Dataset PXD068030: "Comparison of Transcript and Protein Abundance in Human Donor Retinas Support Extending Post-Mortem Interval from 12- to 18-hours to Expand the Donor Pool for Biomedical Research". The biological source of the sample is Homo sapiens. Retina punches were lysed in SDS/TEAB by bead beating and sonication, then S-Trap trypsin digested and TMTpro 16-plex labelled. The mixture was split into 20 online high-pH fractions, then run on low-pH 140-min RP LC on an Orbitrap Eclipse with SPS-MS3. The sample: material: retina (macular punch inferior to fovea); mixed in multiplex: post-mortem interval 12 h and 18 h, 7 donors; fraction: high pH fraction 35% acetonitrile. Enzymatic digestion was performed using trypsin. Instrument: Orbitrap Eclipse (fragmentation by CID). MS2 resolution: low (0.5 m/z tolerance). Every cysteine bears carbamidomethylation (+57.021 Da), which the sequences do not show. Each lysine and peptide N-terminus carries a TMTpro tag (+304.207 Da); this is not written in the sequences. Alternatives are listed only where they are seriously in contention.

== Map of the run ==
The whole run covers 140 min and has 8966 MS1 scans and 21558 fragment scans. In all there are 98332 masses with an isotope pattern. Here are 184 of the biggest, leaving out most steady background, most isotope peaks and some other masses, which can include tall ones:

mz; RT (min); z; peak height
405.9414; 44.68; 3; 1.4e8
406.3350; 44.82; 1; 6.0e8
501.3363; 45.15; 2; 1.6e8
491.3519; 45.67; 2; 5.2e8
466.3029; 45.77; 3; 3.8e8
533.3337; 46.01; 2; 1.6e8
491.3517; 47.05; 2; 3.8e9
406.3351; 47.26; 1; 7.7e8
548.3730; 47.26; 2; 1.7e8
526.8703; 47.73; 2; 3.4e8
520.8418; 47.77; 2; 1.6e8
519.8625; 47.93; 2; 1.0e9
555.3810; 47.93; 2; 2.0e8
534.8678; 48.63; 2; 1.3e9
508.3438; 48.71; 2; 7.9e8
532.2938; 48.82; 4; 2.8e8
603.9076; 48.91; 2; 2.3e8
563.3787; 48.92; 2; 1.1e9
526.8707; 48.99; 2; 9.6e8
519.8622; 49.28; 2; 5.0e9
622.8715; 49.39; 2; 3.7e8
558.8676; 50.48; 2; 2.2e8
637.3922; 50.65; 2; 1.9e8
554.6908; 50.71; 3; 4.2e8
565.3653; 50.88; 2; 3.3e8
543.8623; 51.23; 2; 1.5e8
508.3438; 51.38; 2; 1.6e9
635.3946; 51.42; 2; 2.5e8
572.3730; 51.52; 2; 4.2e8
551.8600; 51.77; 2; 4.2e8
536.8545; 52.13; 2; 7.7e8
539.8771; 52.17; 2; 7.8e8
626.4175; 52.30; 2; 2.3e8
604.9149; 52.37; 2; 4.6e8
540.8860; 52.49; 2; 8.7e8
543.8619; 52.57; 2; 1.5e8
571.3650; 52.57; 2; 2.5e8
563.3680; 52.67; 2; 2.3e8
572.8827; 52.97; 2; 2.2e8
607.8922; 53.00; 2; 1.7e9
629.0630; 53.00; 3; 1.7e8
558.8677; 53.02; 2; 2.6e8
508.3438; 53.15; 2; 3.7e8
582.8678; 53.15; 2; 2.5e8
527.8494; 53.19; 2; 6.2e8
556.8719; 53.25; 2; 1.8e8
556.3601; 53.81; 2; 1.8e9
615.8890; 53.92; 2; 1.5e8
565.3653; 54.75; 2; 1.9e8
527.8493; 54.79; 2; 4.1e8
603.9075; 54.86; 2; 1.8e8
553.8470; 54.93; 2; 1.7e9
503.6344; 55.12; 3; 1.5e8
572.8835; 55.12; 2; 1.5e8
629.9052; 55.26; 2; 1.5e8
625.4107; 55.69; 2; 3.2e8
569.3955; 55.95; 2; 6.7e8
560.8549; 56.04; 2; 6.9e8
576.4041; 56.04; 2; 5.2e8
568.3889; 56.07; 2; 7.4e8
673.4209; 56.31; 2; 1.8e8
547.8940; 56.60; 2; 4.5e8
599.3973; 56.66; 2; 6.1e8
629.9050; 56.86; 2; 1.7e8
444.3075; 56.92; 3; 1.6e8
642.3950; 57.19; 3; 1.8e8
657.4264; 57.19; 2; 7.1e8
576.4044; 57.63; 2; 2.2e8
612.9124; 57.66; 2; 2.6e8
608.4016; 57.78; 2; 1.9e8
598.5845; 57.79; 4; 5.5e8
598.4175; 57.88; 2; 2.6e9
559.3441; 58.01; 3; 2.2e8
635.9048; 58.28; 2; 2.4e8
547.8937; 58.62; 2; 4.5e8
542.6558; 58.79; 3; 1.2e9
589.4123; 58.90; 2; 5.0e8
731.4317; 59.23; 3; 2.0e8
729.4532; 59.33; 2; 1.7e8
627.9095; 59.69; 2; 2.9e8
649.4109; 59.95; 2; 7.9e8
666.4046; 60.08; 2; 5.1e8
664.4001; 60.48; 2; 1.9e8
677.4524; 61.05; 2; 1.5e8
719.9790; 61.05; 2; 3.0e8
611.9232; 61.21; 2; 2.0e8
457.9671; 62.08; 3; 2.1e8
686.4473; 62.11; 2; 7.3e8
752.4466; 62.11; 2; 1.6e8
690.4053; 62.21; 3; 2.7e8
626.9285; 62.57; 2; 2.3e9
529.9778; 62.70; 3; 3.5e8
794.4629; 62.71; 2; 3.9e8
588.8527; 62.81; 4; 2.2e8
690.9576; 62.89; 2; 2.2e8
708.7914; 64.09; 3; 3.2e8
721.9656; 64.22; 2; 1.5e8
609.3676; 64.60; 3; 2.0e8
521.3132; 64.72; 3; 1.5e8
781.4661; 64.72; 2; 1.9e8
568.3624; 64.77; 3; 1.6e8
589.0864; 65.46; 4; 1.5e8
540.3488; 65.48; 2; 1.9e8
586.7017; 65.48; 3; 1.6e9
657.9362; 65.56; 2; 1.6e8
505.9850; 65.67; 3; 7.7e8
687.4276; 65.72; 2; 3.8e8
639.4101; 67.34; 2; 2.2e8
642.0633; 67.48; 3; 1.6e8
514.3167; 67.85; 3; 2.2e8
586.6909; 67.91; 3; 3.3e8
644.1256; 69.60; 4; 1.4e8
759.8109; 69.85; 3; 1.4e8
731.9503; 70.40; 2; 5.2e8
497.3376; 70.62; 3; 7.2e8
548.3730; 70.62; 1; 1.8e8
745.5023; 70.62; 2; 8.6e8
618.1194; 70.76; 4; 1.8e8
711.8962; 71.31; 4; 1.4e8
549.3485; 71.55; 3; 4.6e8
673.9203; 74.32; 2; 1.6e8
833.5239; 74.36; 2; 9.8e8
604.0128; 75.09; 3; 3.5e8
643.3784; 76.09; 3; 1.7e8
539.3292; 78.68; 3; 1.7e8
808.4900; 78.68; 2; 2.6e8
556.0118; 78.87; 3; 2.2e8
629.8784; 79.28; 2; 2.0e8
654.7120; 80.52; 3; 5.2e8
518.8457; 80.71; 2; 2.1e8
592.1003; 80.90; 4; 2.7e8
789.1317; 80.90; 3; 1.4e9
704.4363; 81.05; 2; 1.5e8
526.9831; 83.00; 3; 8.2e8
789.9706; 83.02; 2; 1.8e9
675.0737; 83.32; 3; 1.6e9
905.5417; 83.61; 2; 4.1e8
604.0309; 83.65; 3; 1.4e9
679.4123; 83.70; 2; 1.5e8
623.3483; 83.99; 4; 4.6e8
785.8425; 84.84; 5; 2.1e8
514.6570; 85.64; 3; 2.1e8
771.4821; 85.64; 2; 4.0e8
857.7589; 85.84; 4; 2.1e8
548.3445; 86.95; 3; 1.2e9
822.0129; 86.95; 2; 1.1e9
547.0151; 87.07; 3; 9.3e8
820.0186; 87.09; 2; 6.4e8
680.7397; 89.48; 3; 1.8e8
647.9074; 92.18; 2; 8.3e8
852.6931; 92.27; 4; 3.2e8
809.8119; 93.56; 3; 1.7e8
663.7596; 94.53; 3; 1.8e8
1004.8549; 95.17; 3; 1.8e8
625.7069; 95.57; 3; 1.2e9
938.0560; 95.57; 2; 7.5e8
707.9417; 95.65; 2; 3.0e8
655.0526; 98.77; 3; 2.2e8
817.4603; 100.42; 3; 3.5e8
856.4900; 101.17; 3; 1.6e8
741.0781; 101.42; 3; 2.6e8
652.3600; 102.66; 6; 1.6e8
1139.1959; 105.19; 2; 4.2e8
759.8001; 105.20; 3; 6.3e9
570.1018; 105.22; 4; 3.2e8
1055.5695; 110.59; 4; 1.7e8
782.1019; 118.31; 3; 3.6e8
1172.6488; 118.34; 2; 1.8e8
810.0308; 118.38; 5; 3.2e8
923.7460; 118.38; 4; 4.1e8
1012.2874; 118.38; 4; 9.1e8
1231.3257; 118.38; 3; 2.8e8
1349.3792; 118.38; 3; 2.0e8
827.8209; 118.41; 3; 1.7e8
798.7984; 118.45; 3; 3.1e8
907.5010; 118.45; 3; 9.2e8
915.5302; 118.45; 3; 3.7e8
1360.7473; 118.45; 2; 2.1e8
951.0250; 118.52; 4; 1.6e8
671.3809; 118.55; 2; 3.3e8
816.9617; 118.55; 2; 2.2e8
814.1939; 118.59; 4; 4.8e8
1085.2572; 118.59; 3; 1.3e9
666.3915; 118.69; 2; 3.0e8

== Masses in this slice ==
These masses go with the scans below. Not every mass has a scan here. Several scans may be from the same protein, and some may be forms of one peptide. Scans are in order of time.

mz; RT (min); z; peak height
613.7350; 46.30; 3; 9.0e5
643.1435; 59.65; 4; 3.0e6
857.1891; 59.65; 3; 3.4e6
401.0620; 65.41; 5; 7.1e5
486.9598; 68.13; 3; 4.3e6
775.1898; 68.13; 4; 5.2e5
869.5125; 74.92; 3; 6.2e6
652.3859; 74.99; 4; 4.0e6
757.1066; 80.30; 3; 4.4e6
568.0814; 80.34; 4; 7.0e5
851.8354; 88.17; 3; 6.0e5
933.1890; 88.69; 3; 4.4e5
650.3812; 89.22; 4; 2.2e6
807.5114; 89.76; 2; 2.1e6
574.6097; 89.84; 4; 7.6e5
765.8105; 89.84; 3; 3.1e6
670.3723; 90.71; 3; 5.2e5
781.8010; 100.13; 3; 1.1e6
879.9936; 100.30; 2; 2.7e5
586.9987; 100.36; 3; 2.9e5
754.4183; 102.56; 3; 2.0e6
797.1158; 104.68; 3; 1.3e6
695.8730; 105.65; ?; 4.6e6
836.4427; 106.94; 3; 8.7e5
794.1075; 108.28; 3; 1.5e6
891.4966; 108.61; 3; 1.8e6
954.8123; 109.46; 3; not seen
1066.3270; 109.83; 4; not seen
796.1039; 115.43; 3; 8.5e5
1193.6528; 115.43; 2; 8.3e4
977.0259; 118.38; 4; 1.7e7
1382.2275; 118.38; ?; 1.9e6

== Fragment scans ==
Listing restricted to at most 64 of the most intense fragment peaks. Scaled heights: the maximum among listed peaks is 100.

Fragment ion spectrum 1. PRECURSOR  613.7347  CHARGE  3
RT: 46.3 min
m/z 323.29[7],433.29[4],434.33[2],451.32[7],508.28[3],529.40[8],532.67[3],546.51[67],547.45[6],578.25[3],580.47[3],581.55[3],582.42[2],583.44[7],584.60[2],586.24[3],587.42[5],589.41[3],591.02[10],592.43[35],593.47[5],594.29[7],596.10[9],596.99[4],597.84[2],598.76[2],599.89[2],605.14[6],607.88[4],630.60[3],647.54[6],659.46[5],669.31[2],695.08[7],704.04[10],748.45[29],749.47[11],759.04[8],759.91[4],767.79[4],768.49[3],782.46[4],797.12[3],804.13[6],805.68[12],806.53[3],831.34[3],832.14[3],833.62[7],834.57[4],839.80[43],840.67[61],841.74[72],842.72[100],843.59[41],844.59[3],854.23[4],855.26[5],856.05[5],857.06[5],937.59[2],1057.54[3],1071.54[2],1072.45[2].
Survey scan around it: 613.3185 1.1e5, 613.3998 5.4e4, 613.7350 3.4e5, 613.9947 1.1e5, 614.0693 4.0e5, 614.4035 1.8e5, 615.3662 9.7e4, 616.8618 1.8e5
Fragment ions:
ion	m/z
y1	451.32
y4	748.45
y5^2	591.02
y6^2	647.54
y7^2	704.04
b4^2 or b2	546.51
y4+i	749.47
Shortlist:
* QILKPEAK [0.95]
Source protein: Dual specificity protein phosphatase 12 (DUSP12, Q9UNI6)

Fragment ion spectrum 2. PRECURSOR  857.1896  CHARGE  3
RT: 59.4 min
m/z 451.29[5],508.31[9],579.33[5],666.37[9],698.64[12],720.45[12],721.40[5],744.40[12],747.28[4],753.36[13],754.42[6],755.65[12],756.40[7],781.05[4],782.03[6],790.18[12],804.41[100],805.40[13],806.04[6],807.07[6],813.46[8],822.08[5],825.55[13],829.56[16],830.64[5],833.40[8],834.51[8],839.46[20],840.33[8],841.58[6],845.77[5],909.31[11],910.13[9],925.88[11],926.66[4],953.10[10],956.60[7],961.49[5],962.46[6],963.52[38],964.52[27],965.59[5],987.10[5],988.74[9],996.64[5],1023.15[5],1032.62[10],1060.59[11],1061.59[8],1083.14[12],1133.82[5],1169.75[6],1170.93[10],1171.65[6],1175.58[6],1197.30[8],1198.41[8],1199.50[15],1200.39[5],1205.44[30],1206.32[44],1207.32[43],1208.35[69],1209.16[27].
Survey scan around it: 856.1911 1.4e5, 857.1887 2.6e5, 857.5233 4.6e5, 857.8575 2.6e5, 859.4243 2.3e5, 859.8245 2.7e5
Fragment ions:
ion	m/z
y1	451.29
y2	508.31
y3	579.33
y4	666.37
y5	753.36
y7	963.52
y8^2	698.64
y9^2	755.65
y13^2	925.88
y16^2	1083.14
b4	720.45
b5	833.40
b7	961.49
b8	1060.59
b10^2	804.41
b12^2	909.31
y15^2 or a8	1032.62
b4+i	721.40
y5+i	754.42
y7+i	964.52
b8+i	1061.59
Shortlist:
* TTNVLGAVNKPLSSAGK [0.99]
Source protein: Sister chromatid cohesion protein PDS5 homolog B (PDS5B, Q9NTI5)

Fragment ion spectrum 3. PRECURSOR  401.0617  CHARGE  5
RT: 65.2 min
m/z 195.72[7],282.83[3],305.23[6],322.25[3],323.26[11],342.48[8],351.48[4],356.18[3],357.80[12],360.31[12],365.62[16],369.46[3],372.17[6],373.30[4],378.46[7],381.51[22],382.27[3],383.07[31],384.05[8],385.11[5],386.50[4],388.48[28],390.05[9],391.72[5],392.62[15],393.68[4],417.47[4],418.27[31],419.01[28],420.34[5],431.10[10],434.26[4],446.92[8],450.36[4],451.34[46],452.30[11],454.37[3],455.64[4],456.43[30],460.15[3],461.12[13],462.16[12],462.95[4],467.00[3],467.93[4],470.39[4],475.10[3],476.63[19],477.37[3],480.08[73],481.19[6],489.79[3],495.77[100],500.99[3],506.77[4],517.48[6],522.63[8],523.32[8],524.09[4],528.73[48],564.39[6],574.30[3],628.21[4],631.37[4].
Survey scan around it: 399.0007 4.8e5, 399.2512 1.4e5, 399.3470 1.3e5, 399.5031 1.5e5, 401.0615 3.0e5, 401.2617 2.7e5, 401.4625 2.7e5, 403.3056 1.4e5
Fragment ions: no assignments
Shortlist: unknown

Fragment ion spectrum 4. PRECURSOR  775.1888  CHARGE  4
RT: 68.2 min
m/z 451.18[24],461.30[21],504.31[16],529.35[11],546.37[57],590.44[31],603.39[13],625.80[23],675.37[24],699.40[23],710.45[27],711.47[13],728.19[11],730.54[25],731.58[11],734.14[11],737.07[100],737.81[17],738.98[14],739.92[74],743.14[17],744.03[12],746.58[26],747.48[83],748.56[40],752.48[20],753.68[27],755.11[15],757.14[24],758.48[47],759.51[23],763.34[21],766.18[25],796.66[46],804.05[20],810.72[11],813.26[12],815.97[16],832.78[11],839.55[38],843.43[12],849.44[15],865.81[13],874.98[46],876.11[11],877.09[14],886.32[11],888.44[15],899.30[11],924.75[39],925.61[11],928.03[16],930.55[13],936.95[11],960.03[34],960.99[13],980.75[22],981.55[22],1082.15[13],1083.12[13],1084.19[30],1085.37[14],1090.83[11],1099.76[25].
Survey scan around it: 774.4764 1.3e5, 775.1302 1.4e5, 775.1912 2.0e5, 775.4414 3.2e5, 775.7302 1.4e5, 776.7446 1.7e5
Fragment ions:
ion	m/z
y1	451.18
y4	747.48
y11^2	810.72
b12^2	739.92
b14^2	804.05
b15^2	839.55
b16^2	874.98
b17^2	924.75
y2-H2O	504.31
y5^2 or b10^2	590.44
b18^2 or y13^2	960.03
y4+i	748.56
Shortlist:
* MGVSGPSGSDLWAGAAVAKPQAK [0.90]
Source protein: PAS domain-containing serine/threonine-protein kinase (PASK, Q96RG2)

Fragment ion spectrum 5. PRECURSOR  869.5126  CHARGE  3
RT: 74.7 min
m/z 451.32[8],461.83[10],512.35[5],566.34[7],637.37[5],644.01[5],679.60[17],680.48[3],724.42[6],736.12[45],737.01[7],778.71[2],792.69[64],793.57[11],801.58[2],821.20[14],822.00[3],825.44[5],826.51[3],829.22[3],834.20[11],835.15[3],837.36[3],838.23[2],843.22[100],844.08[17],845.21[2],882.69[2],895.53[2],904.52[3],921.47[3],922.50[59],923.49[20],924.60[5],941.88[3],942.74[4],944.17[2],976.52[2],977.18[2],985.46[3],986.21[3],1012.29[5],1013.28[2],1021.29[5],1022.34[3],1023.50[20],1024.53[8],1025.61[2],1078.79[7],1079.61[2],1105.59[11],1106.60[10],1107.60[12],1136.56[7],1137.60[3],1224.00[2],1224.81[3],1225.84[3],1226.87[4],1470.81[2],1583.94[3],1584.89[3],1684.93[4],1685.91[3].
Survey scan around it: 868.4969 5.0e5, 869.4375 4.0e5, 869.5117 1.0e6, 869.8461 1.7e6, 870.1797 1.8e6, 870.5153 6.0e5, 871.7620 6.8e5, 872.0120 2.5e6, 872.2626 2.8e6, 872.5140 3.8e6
Fragment ions:
ion	m/z
y1	451.32
y2	566.34
y3	637.37
y4	724.42
y5	825.44
y6	922.50
y6^2	461.83
y7	1023.50
y7^2	512.35
y8	1136.56
b9^2	644.01
b10^2	679.60
b11	1470.81
b11^2	736.12
b12	1583.94
b12^2	792.69
b13	1684.93
b13^2	843.22
b17^2	1021.29
b18^2	1078.79
y6-H2O	904.52
b13-H2O^2	834.20
b16-H2O^2	976.52
y5+i	826.51
y6+i	923.49
y7+i	1024.53
y8+i	1137.60
b12+i	1584.89
b13+i	1685.91
Shortlist:
* RPLMVLGSQALLTPTSADK [0.99]
Source protein: 2-hydroxyacyl-CoA lyase 2 (ILVBL, A1L0T0)

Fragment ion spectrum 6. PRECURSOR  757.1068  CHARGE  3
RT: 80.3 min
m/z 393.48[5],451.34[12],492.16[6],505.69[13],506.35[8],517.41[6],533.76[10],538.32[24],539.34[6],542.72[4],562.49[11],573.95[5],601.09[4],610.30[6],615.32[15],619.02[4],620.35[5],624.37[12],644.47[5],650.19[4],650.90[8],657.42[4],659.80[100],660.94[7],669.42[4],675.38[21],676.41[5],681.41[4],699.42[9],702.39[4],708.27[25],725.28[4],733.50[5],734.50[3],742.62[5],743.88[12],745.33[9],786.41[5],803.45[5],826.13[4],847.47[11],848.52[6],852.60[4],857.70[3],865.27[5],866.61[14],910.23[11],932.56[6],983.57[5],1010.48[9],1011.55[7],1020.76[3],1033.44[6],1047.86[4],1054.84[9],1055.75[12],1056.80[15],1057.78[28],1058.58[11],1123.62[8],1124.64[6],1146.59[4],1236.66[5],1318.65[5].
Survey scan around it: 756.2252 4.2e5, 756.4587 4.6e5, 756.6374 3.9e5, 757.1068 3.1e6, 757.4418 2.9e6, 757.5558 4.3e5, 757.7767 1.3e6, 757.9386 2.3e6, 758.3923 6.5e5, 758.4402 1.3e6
Fragment ions:
ion	m/z
y1	451.34
y2	538.32
y3	675.38
y4	803.45
y6	1033.44
y7	1146.59
y7^2	573.95
b3	620.35
b4	733.50
b5	847.47
b6	1010.48
b7	1123.62
b7^2	562.49
b8	1236.66
b8^2	619.02
b9^2	669.42
b12^2	866.61
b13^2	910.23
y3-H2O	657.42
y4-NH3	786.41
y2+i	539.34
y3+i	676.41
b5+i	848.52
b6+i	1011.55
b7+i	1124.64
Shortlist:
* TTLLNYILTEQHSK [0.99]
Source protein: Zinc-regulated GTPase metalloprotein activator 1E (ZNG1E, Q5RIA9) (or a close relative)

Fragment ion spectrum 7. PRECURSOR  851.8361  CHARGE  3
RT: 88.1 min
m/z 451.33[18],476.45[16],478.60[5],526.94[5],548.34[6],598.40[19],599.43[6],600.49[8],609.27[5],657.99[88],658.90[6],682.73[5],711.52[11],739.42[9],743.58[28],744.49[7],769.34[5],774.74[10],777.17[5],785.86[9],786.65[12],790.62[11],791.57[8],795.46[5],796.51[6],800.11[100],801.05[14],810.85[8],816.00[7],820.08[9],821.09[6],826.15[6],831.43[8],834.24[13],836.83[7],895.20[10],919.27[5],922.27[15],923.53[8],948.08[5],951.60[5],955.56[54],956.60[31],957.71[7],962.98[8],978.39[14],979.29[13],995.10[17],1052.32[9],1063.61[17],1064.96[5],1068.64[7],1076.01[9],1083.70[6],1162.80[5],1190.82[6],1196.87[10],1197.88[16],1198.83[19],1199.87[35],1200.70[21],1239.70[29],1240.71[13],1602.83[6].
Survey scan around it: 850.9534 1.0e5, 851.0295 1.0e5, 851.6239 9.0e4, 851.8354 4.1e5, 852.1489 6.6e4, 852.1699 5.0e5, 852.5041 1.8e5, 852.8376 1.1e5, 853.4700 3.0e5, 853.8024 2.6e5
Fragment ions:
ion	m/z
y1	451.33
y2	598.40
y3	711.52
y5	955.56
y6	1068.64
y8	1239.70
y11	1602.83
y13^2	1076.01
b3	951.60
b3^2	476.45
b4^2	526.94
b5	1199.87
b5^2	600.49
b6^2	657.99
b8^2	743.58
b9^2	800.11
b11^2	922.27
b12^2	978.39
b13^2	1052.32
y2+i	599.43
y5+i	956.60
b5+i	1200.70
y8+i	1240.71
Shortlist:
* VKDTFN(+0.98)GNLPFLFK [0.95]
Source protein: Mannose-6-phosphate isomerase (MPI, P34949)

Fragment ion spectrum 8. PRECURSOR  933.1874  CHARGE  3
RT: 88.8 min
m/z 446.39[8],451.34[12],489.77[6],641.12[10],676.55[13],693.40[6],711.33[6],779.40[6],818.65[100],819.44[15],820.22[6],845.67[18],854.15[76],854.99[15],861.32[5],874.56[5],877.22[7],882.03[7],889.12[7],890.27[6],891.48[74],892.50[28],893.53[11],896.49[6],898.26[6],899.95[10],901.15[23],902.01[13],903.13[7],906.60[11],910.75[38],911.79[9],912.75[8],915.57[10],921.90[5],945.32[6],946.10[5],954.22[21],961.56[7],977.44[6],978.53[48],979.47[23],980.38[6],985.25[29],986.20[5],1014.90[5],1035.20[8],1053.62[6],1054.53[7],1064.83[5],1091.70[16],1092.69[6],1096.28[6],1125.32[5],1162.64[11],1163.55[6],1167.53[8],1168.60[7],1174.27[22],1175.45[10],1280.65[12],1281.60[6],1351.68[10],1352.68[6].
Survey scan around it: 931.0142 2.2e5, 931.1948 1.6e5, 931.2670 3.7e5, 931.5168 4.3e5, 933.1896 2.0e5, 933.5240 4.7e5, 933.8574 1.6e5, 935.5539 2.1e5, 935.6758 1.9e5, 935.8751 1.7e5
Fragment ions:
ion	m/z
y1	451.34
y4	693.40
y6	891.48
y6^2	446.39
y7	978.53
y7^2	489.77
y8	1091.70
y9	1162.64
b6	1054.53
b7	1167.53
b8	1280.65
b9	1351.68
b12^2	818.65
b13^2	854.15
b14^2	910.75
b15^2	954.22
b20^2	1174.27
y6-NH3	874.56
y7-NH3	961.56
y6+i	892.50
y7+i	979.47
y8+i	1092.69
y9+i	1163.55
b7+i	1168.60
b8+i	1281.60
b9+i	1352.68
Shortlist:
* AQYSNWLLAGNLALSPTGNAK [0.99]
Source protein: Pogo transposable element with KRAB domain (POGK, Q9P215)

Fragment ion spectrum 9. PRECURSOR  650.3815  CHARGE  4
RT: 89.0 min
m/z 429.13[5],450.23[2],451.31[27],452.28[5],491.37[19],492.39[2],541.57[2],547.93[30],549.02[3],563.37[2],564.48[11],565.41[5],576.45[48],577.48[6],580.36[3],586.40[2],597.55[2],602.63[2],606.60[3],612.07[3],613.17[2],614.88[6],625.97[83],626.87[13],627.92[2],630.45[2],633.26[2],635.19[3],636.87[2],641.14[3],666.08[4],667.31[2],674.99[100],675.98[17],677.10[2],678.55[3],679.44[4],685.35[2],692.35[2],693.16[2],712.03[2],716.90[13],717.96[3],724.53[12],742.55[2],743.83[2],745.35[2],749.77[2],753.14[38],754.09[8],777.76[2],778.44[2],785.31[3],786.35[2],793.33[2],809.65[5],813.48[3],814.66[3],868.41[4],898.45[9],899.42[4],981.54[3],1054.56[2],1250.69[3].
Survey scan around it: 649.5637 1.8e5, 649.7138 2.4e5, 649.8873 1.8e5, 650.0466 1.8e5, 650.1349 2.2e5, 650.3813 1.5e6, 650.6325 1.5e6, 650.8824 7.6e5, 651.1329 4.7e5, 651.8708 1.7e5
Fragment ions:
ion	m/z
y1	451.31
y2	564.48
y3	692.35
y10^2	674.99
y11^2	724.53
y12^2	753.14
y13^2	809.65
b5	868.41
b6	981.54
b6^2	491.37
b7^2	547.93
b8^2	576.45
b9	1250.69
b9^2	625.97
y1+i	452.28
y2+i	565.41
Shortlist:
* TALYDLLGVPSTATQAQIK [0.99]
Source protein: DnaJ homolog subfamily C member 30, mitochondrial (DNAJC30, Q96LL9)

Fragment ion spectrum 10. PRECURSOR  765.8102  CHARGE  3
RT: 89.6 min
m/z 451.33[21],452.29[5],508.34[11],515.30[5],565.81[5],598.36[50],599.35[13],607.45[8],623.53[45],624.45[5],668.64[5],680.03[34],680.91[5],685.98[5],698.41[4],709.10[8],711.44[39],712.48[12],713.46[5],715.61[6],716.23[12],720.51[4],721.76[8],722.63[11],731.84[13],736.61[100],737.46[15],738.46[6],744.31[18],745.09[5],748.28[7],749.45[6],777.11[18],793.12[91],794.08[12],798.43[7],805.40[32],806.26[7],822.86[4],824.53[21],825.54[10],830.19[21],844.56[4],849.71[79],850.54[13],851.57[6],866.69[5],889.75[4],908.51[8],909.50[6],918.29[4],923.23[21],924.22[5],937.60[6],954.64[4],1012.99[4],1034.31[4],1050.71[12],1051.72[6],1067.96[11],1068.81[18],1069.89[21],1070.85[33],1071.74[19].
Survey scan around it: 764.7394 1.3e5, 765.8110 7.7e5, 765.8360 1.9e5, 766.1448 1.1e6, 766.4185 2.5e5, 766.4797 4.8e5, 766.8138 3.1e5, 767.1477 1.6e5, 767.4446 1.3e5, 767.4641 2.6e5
Fragment ions:
ion	m/z
y1	451.33
y2	598.36
y3	711.44
y4	824.53
y5	937.60
y6	1050.71
y9^2	698.41
b3^2	515.30
b4^2	565.81
b5^2	623.53
b6^2	680.03
b7^2	736.61
b8^2	793.12
b9^2	849.71
b10^2	923.23
y1+i	452.29
y2+i	599.35
y3+i	712.48
y4+i	825.54
y6+i	1051.72
Shortlist:
* YKETDLLILFK [0.99]
Source protein: Lupus La protein (SSB, P05455)

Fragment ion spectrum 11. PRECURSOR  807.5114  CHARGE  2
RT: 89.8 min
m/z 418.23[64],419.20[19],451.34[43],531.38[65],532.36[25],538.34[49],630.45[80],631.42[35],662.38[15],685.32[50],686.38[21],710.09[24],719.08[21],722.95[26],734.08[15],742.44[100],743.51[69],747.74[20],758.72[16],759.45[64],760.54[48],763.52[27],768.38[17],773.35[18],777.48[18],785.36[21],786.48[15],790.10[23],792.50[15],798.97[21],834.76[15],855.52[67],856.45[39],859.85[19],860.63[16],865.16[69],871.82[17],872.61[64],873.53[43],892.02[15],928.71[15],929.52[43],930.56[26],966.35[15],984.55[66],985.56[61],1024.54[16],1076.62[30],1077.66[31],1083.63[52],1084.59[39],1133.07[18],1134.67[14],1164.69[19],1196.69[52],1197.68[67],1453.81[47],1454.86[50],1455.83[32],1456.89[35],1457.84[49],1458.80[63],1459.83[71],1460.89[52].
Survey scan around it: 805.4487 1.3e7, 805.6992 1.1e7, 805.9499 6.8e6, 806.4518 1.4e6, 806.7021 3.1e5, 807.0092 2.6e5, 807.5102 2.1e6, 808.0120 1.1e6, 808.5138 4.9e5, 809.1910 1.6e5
Fragment ions:
ion	m/z
y1	451.34
y2	538.34
y3	685.32
y4	742.44
y5	855.52
y6	984.55
y7	1083.63
y8	1196.69
b1	418.23
b2	531.38
b3	630.45
b4	759.45
b5	872.61
b6	929.52
b7	1076.62
b1+i	419.20
b2+i	532.36
b3+i	631.42
y3+i	686.38
y5+i	856.45
b5+i	873.53
b6+i	930.56
y7+i	1084.59
Shortlist:
* LLVELGFSK [0.99]
Source protein: Ribonucleoside-diphosphate reductase subunit M2 B (RRM2B, Q7LG56)

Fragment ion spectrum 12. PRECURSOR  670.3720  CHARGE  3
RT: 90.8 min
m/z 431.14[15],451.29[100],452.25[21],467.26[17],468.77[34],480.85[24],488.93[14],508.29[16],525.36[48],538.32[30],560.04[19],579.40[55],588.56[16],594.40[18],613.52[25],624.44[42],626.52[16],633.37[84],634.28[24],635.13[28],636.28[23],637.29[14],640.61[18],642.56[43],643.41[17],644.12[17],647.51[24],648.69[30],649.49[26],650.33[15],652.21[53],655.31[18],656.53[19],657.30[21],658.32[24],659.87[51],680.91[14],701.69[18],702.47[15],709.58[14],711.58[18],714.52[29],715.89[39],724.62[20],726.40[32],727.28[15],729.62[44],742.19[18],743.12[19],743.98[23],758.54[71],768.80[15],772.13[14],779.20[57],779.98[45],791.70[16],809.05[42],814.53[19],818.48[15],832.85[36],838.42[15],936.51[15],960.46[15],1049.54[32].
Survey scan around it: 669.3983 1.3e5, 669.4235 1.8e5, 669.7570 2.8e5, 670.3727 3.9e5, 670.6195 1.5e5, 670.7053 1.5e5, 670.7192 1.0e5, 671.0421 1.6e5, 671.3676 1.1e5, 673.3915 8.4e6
Fragment ions:
ion	m/z
y1	451.29
y2	579.40
y3	726.40
y5	960.46
y5^2	480.85
b5	936.51
b5^2	468.77
b6	1049.54
b6^2	525.36
b8^2	642.56
b9^2	715.89
b3-NH3	658.32
b8-H2O^2	633.37
y1+i	452.25
y3+i	727.28
Shortlist:
* ELQNFLSM(+15.99)FQK [0.99]
Source protein: WASH complex subunit 5 (WASHC5, Q12768)

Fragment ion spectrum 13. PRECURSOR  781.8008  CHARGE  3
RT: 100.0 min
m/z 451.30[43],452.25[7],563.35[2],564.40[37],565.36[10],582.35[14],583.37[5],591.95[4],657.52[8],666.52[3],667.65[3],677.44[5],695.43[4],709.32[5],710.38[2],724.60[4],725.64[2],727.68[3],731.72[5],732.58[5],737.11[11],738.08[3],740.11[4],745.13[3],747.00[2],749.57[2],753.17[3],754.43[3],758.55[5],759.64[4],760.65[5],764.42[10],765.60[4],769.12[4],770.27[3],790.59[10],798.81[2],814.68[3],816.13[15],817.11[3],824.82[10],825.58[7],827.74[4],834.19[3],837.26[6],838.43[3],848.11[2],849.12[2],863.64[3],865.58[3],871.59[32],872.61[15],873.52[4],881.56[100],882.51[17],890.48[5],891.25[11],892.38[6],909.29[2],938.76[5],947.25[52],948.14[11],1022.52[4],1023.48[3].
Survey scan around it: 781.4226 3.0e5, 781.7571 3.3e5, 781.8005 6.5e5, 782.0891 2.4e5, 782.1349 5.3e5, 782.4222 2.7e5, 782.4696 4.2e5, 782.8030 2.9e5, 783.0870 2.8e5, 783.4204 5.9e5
Fragment ions:
ion	m/z
y1	451.30
y2	564.40
y3	677.44
y4	764.42
y5	865.58
y10^2	737.11
b4	758.55
b5	871.59
b11^2	790.59
b14^2	947.25
b9-H2O^2	657.52
b13-H2O^2	881.56
y1+i	452.25
y2+i	565.36
y4+i	765.60
b5+i	872.61
Shortlist:
* VLQIIPESM(+15.99)FTSLLK [0.99]
Source protein: WASH complex subunit 5 (WASHC5, Q12768)

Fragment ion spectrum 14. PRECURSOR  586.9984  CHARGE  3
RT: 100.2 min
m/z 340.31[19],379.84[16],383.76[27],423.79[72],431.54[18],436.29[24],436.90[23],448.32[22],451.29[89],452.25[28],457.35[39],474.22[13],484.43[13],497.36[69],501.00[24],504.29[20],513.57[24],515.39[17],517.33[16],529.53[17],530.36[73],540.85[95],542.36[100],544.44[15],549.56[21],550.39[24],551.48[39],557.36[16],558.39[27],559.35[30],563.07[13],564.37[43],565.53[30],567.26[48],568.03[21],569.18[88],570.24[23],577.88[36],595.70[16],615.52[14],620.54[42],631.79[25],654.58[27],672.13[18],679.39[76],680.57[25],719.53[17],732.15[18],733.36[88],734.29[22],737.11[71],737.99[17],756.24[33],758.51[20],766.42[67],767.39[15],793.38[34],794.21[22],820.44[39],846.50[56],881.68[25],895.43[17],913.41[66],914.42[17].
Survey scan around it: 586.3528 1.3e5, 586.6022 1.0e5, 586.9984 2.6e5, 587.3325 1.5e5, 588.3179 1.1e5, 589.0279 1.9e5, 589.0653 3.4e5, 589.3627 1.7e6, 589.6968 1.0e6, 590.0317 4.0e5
Fragment ions:
ion	m/z
y5	679.39
y5^2	340.31
y6	766.42
y6^2	383.76
y7	913.41
y7^2	457.35
b2	517.33
b4	733.36
b5	846.50
b6^2	497.36
b7^2	540.85
b10^2	719.53
b11^2	793.38
y5+i	680.57
b4+i	734.29
y6+i	767.39
y7+i	914.42
Shortlist:
* VLSEIFSPM(+15.99)LFR [0.99]
Source protein: Phosphatidylinositol 3-kinase regulatory subunit alpha (PIK3R1, P27986)

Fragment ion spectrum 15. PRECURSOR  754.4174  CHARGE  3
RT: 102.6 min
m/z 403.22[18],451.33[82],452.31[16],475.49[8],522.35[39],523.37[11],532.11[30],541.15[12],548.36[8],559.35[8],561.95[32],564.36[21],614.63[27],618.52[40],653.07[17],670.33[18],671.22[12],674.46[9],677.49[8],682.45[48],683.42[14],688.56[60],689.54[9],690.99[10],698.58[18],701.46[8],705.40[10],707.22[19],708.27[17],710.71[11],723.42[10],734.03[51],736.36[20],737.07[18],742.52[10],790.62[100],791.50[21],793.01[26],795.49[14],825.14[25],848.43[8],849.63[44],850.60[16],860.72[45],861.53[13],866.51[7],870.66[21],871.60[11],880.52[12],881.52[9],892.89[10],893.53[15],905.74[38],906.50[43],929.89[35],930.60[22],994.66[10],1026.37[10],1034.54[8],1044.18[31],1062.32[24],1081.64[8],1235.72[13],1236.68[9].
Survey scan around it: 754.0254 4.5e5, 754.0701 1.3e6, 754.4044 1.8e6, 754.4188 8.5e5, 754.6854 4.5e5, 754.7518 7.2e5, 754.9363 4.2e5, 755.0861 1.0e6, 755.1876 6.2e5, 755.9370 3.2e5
Fragment ions:
ion	m/z
y1	451.33
y2	522.35
y3	682.45
y4	795.49
y5	866.51
y6	1026.37
b7^2	561.95
b8	1235.72
b8^2	618.52
b9^2	698.58
b10^2	734.03
b11^2	790.62
b12^2	870.66
b13^2	905.74
y5-H2O	848.43
y1+i	452.31
y2+i	523.37
y3+i	683.42
b8+i	1236.68
Shortlist:
* LPLEYMAICALCAK [0.99]
Source protein: Sister chromatid cohesion protein PDS5 homolog B (PDS5B, Q9NTI5)

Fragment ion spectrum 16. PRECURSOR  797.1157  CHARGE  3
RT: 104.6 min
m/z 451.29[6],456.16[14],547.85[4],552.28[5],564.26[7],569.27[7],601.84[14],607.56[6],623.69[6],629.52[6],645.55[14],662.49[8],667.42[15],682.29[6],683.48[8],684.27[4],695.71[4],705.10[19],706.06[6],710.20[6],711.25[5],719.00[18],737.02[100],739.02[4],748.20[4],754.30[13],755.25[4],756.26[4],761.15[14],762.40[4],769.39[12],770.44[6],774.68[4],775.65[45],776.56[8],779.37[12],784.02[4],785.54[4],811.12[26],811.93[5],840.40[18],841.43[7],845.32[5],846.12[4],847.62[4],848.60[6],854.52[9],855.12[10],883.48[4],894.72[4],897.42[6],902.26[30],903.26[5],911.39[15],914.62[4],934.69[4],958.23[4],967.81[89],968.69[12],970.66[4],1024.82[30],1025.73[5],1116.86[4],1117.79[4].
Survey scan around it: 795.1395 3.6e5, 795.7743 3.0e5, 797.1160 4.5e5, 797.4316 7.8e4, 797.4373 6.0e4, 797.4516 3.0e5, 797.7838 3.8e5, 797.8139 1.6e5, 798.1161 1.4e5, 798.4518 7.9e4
Fragment ions:
ion	m/z
y3	456.16
y4	569.27
y5	682.29
y6	769.39
y7	840.40
b8^2	719.00
b9^2	775.65
b10^2	811.12
b11^2	854.52
b12^2	911.39
b13^2	967.81
b14^2	1024.82
b12-H2O^2	902.26
y6+i	770.44
y7+i	841.43
Shortlist:
* DKELTGALIASLINCY [0.99]
Source protein: Nuclear pore complex protein Nup155 (NUP155, O75694)

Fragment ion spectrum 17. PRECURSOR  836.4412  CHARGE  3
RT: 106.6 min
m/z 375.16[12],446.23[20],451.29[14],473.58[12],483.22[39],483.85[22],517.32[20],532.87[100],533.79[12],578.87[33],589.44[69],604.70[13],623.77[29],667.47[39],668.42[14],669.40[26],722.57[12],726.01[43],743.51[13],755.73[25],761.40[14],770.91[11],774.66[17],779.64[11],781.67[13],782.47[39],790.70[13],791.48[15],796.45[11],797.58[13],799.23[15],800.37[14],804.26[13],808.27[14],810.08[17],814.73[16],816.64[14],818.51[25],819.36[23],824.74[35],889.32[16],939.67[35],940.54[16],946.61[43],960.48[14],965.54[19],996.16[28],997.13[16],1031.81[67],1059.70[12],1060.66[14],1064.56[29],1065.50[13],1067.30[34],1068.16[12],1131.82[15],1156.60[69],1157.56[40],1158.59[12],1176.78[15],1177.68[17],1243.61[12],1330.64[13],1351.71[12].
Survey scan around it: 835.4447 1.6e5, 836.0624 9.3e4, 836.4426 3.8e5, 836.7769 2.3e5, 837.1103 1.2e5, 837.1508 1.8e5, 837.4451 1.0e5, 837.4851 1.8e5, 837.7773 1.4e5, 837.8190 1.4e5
Fragment ions:
ion	m/z
y3	375.16
y4	446.23
y5	517.32
y7	761.40
y8	889.32
y9	960.48
y10	1059.70
y11	1156.60
y11^2	578.87
y12	1243.61
y13	1330.64
y14^2	722.57
b5^2	483.22
b6	1064.56
b6^2	532.87
b7	1177.68
b7^2	589.44
b9	1351.71
b11^2	774.66
b12^2	810.08
b14^2	939.67
b15^2	996.16
b16^2	1031.81
b17^2	1067.30
b18^2	1131.82
b5 or y18^2	965.54
b6+i	1065.50
y11+i	1157.56
Shortlist:
* CLCNLVLSSPVAQMLAAEAR [0.99]
Source protein: Chaperone Ric-8A (RIC8A, Q9NPQ8)

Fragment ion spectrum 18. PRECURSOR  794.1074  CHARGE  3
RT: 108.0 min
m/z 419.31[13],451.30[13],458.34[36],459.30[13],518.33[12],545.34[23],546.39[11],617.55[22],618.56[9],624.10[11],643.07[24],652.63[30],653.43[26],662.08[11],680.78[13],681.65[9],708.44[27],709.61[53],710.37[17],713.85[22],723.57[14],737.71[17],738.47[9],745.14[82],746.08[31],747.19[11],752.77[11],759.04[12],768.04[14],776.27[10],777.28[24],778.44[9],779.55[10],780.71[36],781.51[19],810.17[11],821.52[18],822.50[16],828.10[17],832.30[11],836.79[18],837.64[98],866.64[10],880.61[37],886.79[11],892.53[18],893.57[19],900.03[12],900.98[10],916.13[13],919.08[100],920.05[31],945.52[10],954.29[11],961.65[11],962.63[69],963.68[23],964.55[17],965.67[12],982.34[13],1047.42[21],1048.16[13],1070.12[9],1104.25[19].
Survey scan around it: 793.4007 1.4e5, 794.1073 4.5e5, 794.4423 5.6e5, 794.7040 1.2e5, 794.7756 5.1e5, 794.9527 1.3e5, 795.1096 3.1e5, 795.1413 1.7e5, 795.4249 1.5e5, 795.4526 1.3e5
Fragment ions:
ion	m/z
y4	458.34
y5	545.34
y6	708.44
y7	821.52
y8	892.53
b6	945.52
b11^2	709.61
b12^2	745.14
b13^2	780.71
y4+i	459.30
y5+i	546.39
Shortlist:
* MLVEPACGAALAAIYSGLLR [0.99]
Source protein: Serine dehydratase-like (SDSL, Q96GA7)

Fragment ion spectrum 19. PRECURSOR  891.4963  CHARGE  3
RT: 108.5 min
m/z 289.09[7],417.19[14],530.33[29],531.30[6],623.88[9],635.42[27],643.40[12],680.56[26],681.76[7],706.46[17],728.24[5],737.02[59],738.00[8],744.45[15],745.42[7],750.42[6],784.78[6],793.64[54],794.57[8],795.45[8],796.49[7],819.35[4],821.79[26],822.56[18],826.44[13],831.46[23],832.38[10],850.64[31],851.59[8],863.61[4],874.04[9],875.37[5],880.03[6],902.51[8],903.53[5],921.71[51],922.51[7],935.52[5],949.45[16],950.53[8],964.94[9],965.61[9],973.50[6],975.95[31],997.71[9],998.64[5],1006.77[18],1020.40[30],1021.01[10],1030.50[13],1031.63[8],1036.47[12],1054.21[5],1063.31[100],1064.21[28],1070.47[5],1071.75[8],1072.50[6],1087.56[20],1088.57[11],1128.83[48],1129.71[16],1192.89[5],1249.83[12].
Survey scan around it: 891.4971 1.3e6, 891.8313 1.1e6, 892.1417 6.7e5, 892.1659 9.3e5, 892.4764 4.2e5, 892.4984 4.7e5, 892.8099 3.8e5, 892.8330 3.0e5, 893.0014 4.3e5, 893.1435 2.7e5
Fragment ions:
ion	m/z
y2	289.09
y3	417.19
y4	530.33
y5	643.40
y6	744.45
y7	831.46
y8	902.51
y9	973.50
y10	1030.50
y11	1087.56
b4	750.42
b6	949.45
b7	1036.47
b9^2	623.88
b10^2	680.56
b11^2	737.02
b12^2	793.64
b14^2	850.64
b16^2	921.71
b17^2	964.94
b20^2	1128.83
b21^2	1192.89
b22^2	1249.83
b18-H2O^2	1006.77
b19-H2O^2	1063.31
y4+i	531.30
y6+i	745.42
y7+i	832.38
y8+i	903.53
b6+i	950.53
y10+i	1031.63
y11+i	1088.57
Shortlist:
* N(+0.98)AQMAQSPILLLGGAASTLLQNR [0.80]
* NAQ(+0.98)MAQSPILLLGGAASTLLQNR [0.15]
Localization is not certain.
Source protein: 2-hydroxyacyl-CoA lyase 2 (ILVBL, A1L0T0)

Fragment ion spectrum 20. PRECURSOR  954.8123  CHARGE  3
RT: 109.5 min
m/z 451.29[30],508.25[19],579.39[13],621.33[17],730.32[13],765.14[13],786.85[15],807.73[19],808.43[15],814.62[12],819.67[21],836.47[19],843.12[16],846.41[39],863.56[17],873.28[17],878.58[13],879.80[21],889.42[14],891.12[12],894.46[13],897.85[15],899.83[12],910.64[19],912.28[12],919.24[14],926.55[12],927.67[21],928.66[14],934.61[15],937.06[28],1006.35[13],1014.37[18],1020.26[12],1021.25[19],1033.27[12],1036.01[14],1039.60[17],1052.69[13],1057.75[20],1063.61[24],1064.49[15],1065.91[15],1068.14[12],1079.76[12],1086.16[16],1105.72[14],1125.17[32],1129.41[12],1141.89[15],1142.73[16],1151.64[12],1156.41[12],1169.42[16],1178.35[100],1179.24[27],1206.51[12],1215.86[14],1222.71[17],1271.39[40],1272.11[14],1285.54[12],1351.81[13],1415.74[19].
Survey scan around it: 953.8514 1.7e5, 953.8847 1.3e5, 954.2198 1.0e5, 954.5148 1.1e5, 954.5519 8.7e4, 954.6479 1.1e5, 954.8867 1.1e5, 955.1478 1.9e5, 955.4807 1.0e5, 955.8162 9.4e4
Fragment ions:
ion	m/z
y3	508.25
y4	621.33
y6	836.47
y16^2	1036.01
b8	1222.71
b15^2	1057.75
b17^2	1178.35
b18^2	1271.39
b12-H2O^2	891.12
Shortlist:
* LINFSETLQQCCDLSQLWFR [0.70]
Source protein: Cytoplasmic FMR1-interacting protein 1 (CYFIP1, Q7L576), if the peptide is right

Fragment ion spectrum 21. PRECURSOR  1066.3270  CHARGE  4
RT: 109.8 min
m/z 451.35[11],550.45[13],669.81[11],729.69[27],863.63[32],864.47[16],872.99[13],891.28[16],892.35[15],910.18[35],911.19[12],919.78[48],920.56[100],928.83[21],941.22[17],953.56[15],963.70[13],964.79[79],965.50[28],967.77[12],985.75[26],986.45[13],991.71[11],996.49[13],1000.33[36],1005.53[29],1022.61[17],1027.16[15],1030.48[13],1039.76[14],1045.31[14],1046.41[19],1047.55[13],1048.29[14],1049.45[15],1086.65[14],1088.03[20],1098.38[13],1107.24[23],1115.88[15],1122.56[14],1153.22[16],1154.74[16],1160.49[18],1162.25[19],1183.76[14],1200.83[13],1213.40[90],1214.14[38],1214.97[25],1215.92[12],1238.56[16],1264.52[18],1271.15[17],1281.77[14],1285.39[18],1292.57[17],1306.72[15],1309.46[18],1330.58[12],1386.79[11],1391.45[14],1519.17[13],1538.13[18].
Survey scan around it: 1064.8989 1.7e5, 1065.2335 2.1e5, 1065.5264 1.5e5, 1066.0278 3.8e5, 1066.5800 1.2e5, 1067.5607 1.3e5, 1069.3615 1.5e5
Fragment ions:
ion	m/z
y1	451.35
y6	986.45
y8	1154.74
y20^2	1213.40
y22^2	1306.72
b7	1005.53
Shortlist:
* AASLMNIPSTSSWSVPPPLTSVFTM(+15.99)PSPAPEVPLK picked at isotope +1 [0.90]
Source protein: Nuclear pore complex protein Nup98-Nup96 (NUP98, P52948)

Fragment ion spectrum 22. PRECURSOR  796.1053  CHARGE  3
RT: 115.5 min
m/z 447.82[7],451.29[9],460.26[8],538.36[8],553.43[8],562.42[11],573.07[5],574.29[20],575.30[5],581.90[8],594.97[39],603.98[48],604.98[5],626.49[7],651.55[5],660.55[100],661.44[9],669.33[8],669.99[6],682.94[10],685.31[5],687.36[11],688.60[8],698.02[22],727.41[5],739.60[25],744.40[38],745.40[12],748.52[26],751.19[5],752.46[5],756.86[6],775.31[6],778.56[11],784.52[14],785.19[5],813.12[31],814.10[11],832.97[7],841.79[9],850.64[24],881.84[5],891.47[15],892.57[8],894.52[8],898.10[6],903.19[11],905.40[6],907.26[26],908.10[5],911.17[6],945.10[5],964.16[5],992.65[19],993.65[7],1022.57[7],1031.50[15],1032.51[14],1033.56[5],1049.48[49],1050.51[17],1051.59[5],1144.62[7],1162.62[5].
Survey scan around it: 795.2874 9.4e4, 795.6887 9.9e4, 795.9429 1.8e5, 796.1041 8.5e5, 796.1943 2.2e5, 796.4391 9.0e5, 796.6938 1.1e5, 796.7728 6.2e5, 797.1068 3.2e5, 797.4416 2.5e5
Fragment ions:
ion	m/z
y4	460.26
y5	574.29
y6	687.36
y7	744.40
y8	891.47
y10	1049.48
y11	1162.62
y11^2	581.90
y13^2	682.94
b5	894.52
b6	1022.57
b7^2	562.42
b10^2	698.02
b11^2	748.52
b13^2	850.64
b14^2	907.26
b15^2	964.16
y7-NH3	727.41
y10-H2O	1031.50
y11-H2O	1144.62
b9-H2O^2	660.55
b11-H2O^2	739.60
b12-H2O^2	813.12
b14-H2O^2	898.10
b16^2 or y9	992.65
y5+i	575.30
y7+i	745.40
y8+i	892.57
y10+i	1050.51
Shortlist:
* LFSEIQTTLGTFGLNGLDR [0.99]
Source protein: WASH complex subunit 5 (WASHC5, Q12768)

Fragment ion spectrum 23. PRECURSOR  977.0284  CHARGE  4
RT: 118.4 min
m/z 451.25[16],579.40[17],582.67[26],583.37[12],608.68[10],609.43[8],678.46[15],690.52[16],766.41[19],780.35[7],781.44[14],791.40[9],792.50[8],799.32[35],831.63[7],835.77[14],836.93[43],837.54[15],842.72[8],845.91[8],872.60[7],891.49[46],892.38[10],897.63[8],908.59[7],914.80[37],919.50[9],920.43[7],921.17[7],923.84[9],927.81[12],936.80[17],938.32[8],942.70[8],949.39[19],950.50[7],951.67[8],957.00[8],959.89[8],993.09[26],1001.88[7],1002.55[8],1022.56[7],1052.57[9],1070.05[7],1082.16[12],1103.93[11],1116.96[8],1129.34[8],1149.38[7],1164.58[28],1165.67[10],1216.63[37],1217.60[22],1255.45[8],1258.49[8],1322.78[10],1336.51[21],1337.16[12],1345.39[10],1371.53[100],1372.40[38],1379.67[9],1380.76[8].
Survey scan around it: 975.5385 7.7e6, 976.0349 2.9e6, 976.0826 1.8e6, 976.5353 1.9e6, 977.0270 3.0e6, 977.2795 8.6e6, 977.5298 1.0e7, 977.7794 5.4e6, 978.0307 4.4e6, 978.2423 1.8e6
Fragment ions:
ion	m/z
y1	451.25
y2	579.40
y3	678.46
y7	1216.63
y8	1379.67
y8^2	690.52
y20^2	1322.78
y21^2	1371.53
b6	791.40
b7	919.50
b10	1164.58
b15^2	831.63
b24^2	1345.39
b18-H2O^2	993.09
a7	891.49
b10+i	1165.67
y7+i	1217.60
y8+i	1380.76
Shortlist:
* AAMAAAQSGTPGPVFVELPVDVLYPYFMVQK [0.90]
Source protein: 2-hydroxyacyl-CoA lyase 2 (ILVBL, A1L0T0)

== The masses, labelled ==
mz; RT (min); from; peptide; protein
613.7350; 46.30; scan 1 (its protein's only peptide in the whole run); QILKPEAK; DUSP12 (rests on one peptide)
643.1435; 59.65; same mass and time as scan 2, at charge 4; TTNVLGAVNKPLSSAGK; PDS5B
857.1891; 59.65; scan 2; TTNVLGAVNKPLSSAGK; PDS5B
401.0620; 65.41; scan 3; unknown; -
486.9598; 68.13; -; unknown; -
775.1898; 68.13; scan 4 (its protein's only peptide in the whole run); MGVSGPSGSDLWAGAAVAKPQAK; PASK (rests on one peptide)
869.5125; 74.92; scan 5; RPLMVLGSQALLTPTSADK; ILVBL
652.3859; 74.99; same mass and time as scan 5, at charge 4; RPLMVLGSQALLTPTSADK; ILVBL
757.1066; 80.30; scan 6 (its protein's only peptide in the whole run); TTLLNYILTEQHSK; ZNG1E (or a close relative) (rests on one peptide)
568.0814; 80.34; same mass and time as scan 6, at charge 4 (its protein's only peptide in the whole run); TTLLNYILTEQHSK; ZNG1E (or a close relative) (rests on one peptide)
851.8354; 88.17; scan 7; VKDTFN(+0.98)GNLPFLFK; MPI
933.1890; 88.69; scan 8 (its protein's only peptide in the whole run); AQYSNWLLAGNLALSPTGNAK; POGK (rests on one peptide)
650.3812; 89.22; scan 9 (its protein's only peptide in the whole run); TALYDLLGVPSTATQAQIK; DNAJC30 (rests on one peptide)
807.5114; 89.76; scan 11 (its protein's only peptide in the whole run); LLVELGFSK; RRM2B (rests on one peptide)
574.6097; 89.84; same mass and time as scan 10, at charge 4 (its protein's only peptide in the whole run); YKETDLLILFK; SSB (rests on one peptide)
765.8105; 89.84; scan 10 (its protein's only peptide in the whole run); YKETDLLILFK; SSB (rests on one peptide)
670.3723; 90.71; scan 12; ELQNFLSM(+15.99)FQK; WASHC5
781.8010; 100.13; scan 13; VLQIIPESM(+15.99)FTSLLK; WASHC5
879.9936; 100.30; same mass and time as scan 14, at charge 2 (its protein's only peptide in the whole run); VLSEIFSPM(+15.99)LFR; PIK3R1 (rests on one peptide)
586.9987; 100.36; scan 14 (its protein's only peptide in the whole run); VLSEIFSPM(+15.99)LFR; PIK3R1 (rests on one peptide)
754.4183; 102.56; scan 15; LPLEYMAICALCAK; PDS5B
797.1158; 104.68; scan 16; DKELTGALIASLINCY; NUP155
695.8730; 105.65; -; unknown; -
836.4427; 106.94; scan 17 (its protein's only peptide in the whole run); CLCNLVLSSPVAQMLAAEAR; RIC8A (rests on one peptide)
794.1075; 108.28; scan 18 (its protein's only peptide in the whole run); MLVEPACGAALAAIYSGLLR; SDSL (rests on one peptide)
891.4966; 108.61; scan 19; N(+0.98)AQMAQSPILLLGGAASTLLQNR (site uncertain); ILVBL
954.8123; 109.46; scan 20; LINFSETLQQCCDLSQLWFR (uncertain); CYFIP1, if the peptide is right
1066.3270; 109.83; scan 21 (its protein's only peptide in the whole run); AASLMNIPSTSSWSVPPPLTSVFTM(+15.99)PSPAPEVPLK picked at isotope +1; NUP98 (rests on one peptide)
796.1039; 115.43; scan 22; LFSEIQTTLGTFGLNGLDR; WASHC5
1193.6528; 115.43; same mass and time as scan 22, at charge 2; LFSEIQTTLGTFGLNGLDR; WASHC5
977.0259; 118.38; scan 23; AAMAAAQSGTPGPVFVELPVDVLYPYFMVQK; ILVBL
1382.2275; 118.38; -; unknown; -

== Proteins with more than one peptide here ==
- Scans 2 and 15: 2 peptides of Sister chromatid cohesion protein PDS5 homolog B (PDS5B, Q9NTI5). These scans cover residues 935-948 and 1127-1143 of its 1447 residues.
- Scans 5, 19 and 23: 3 peptides of 2-hydroxyacyl-CoA lyase 2 (ILVBL, A1L0T0). These scans cover residues 135-157, 191-221 and 285-303 of its 632 residues.
- Scans 12, 13 and 22: 3 peptides of WASH complex subunit 5 (WASHC5, Q12768). These scans cover residues 626-640, 860-878 and 887-897 of its 1159 residues.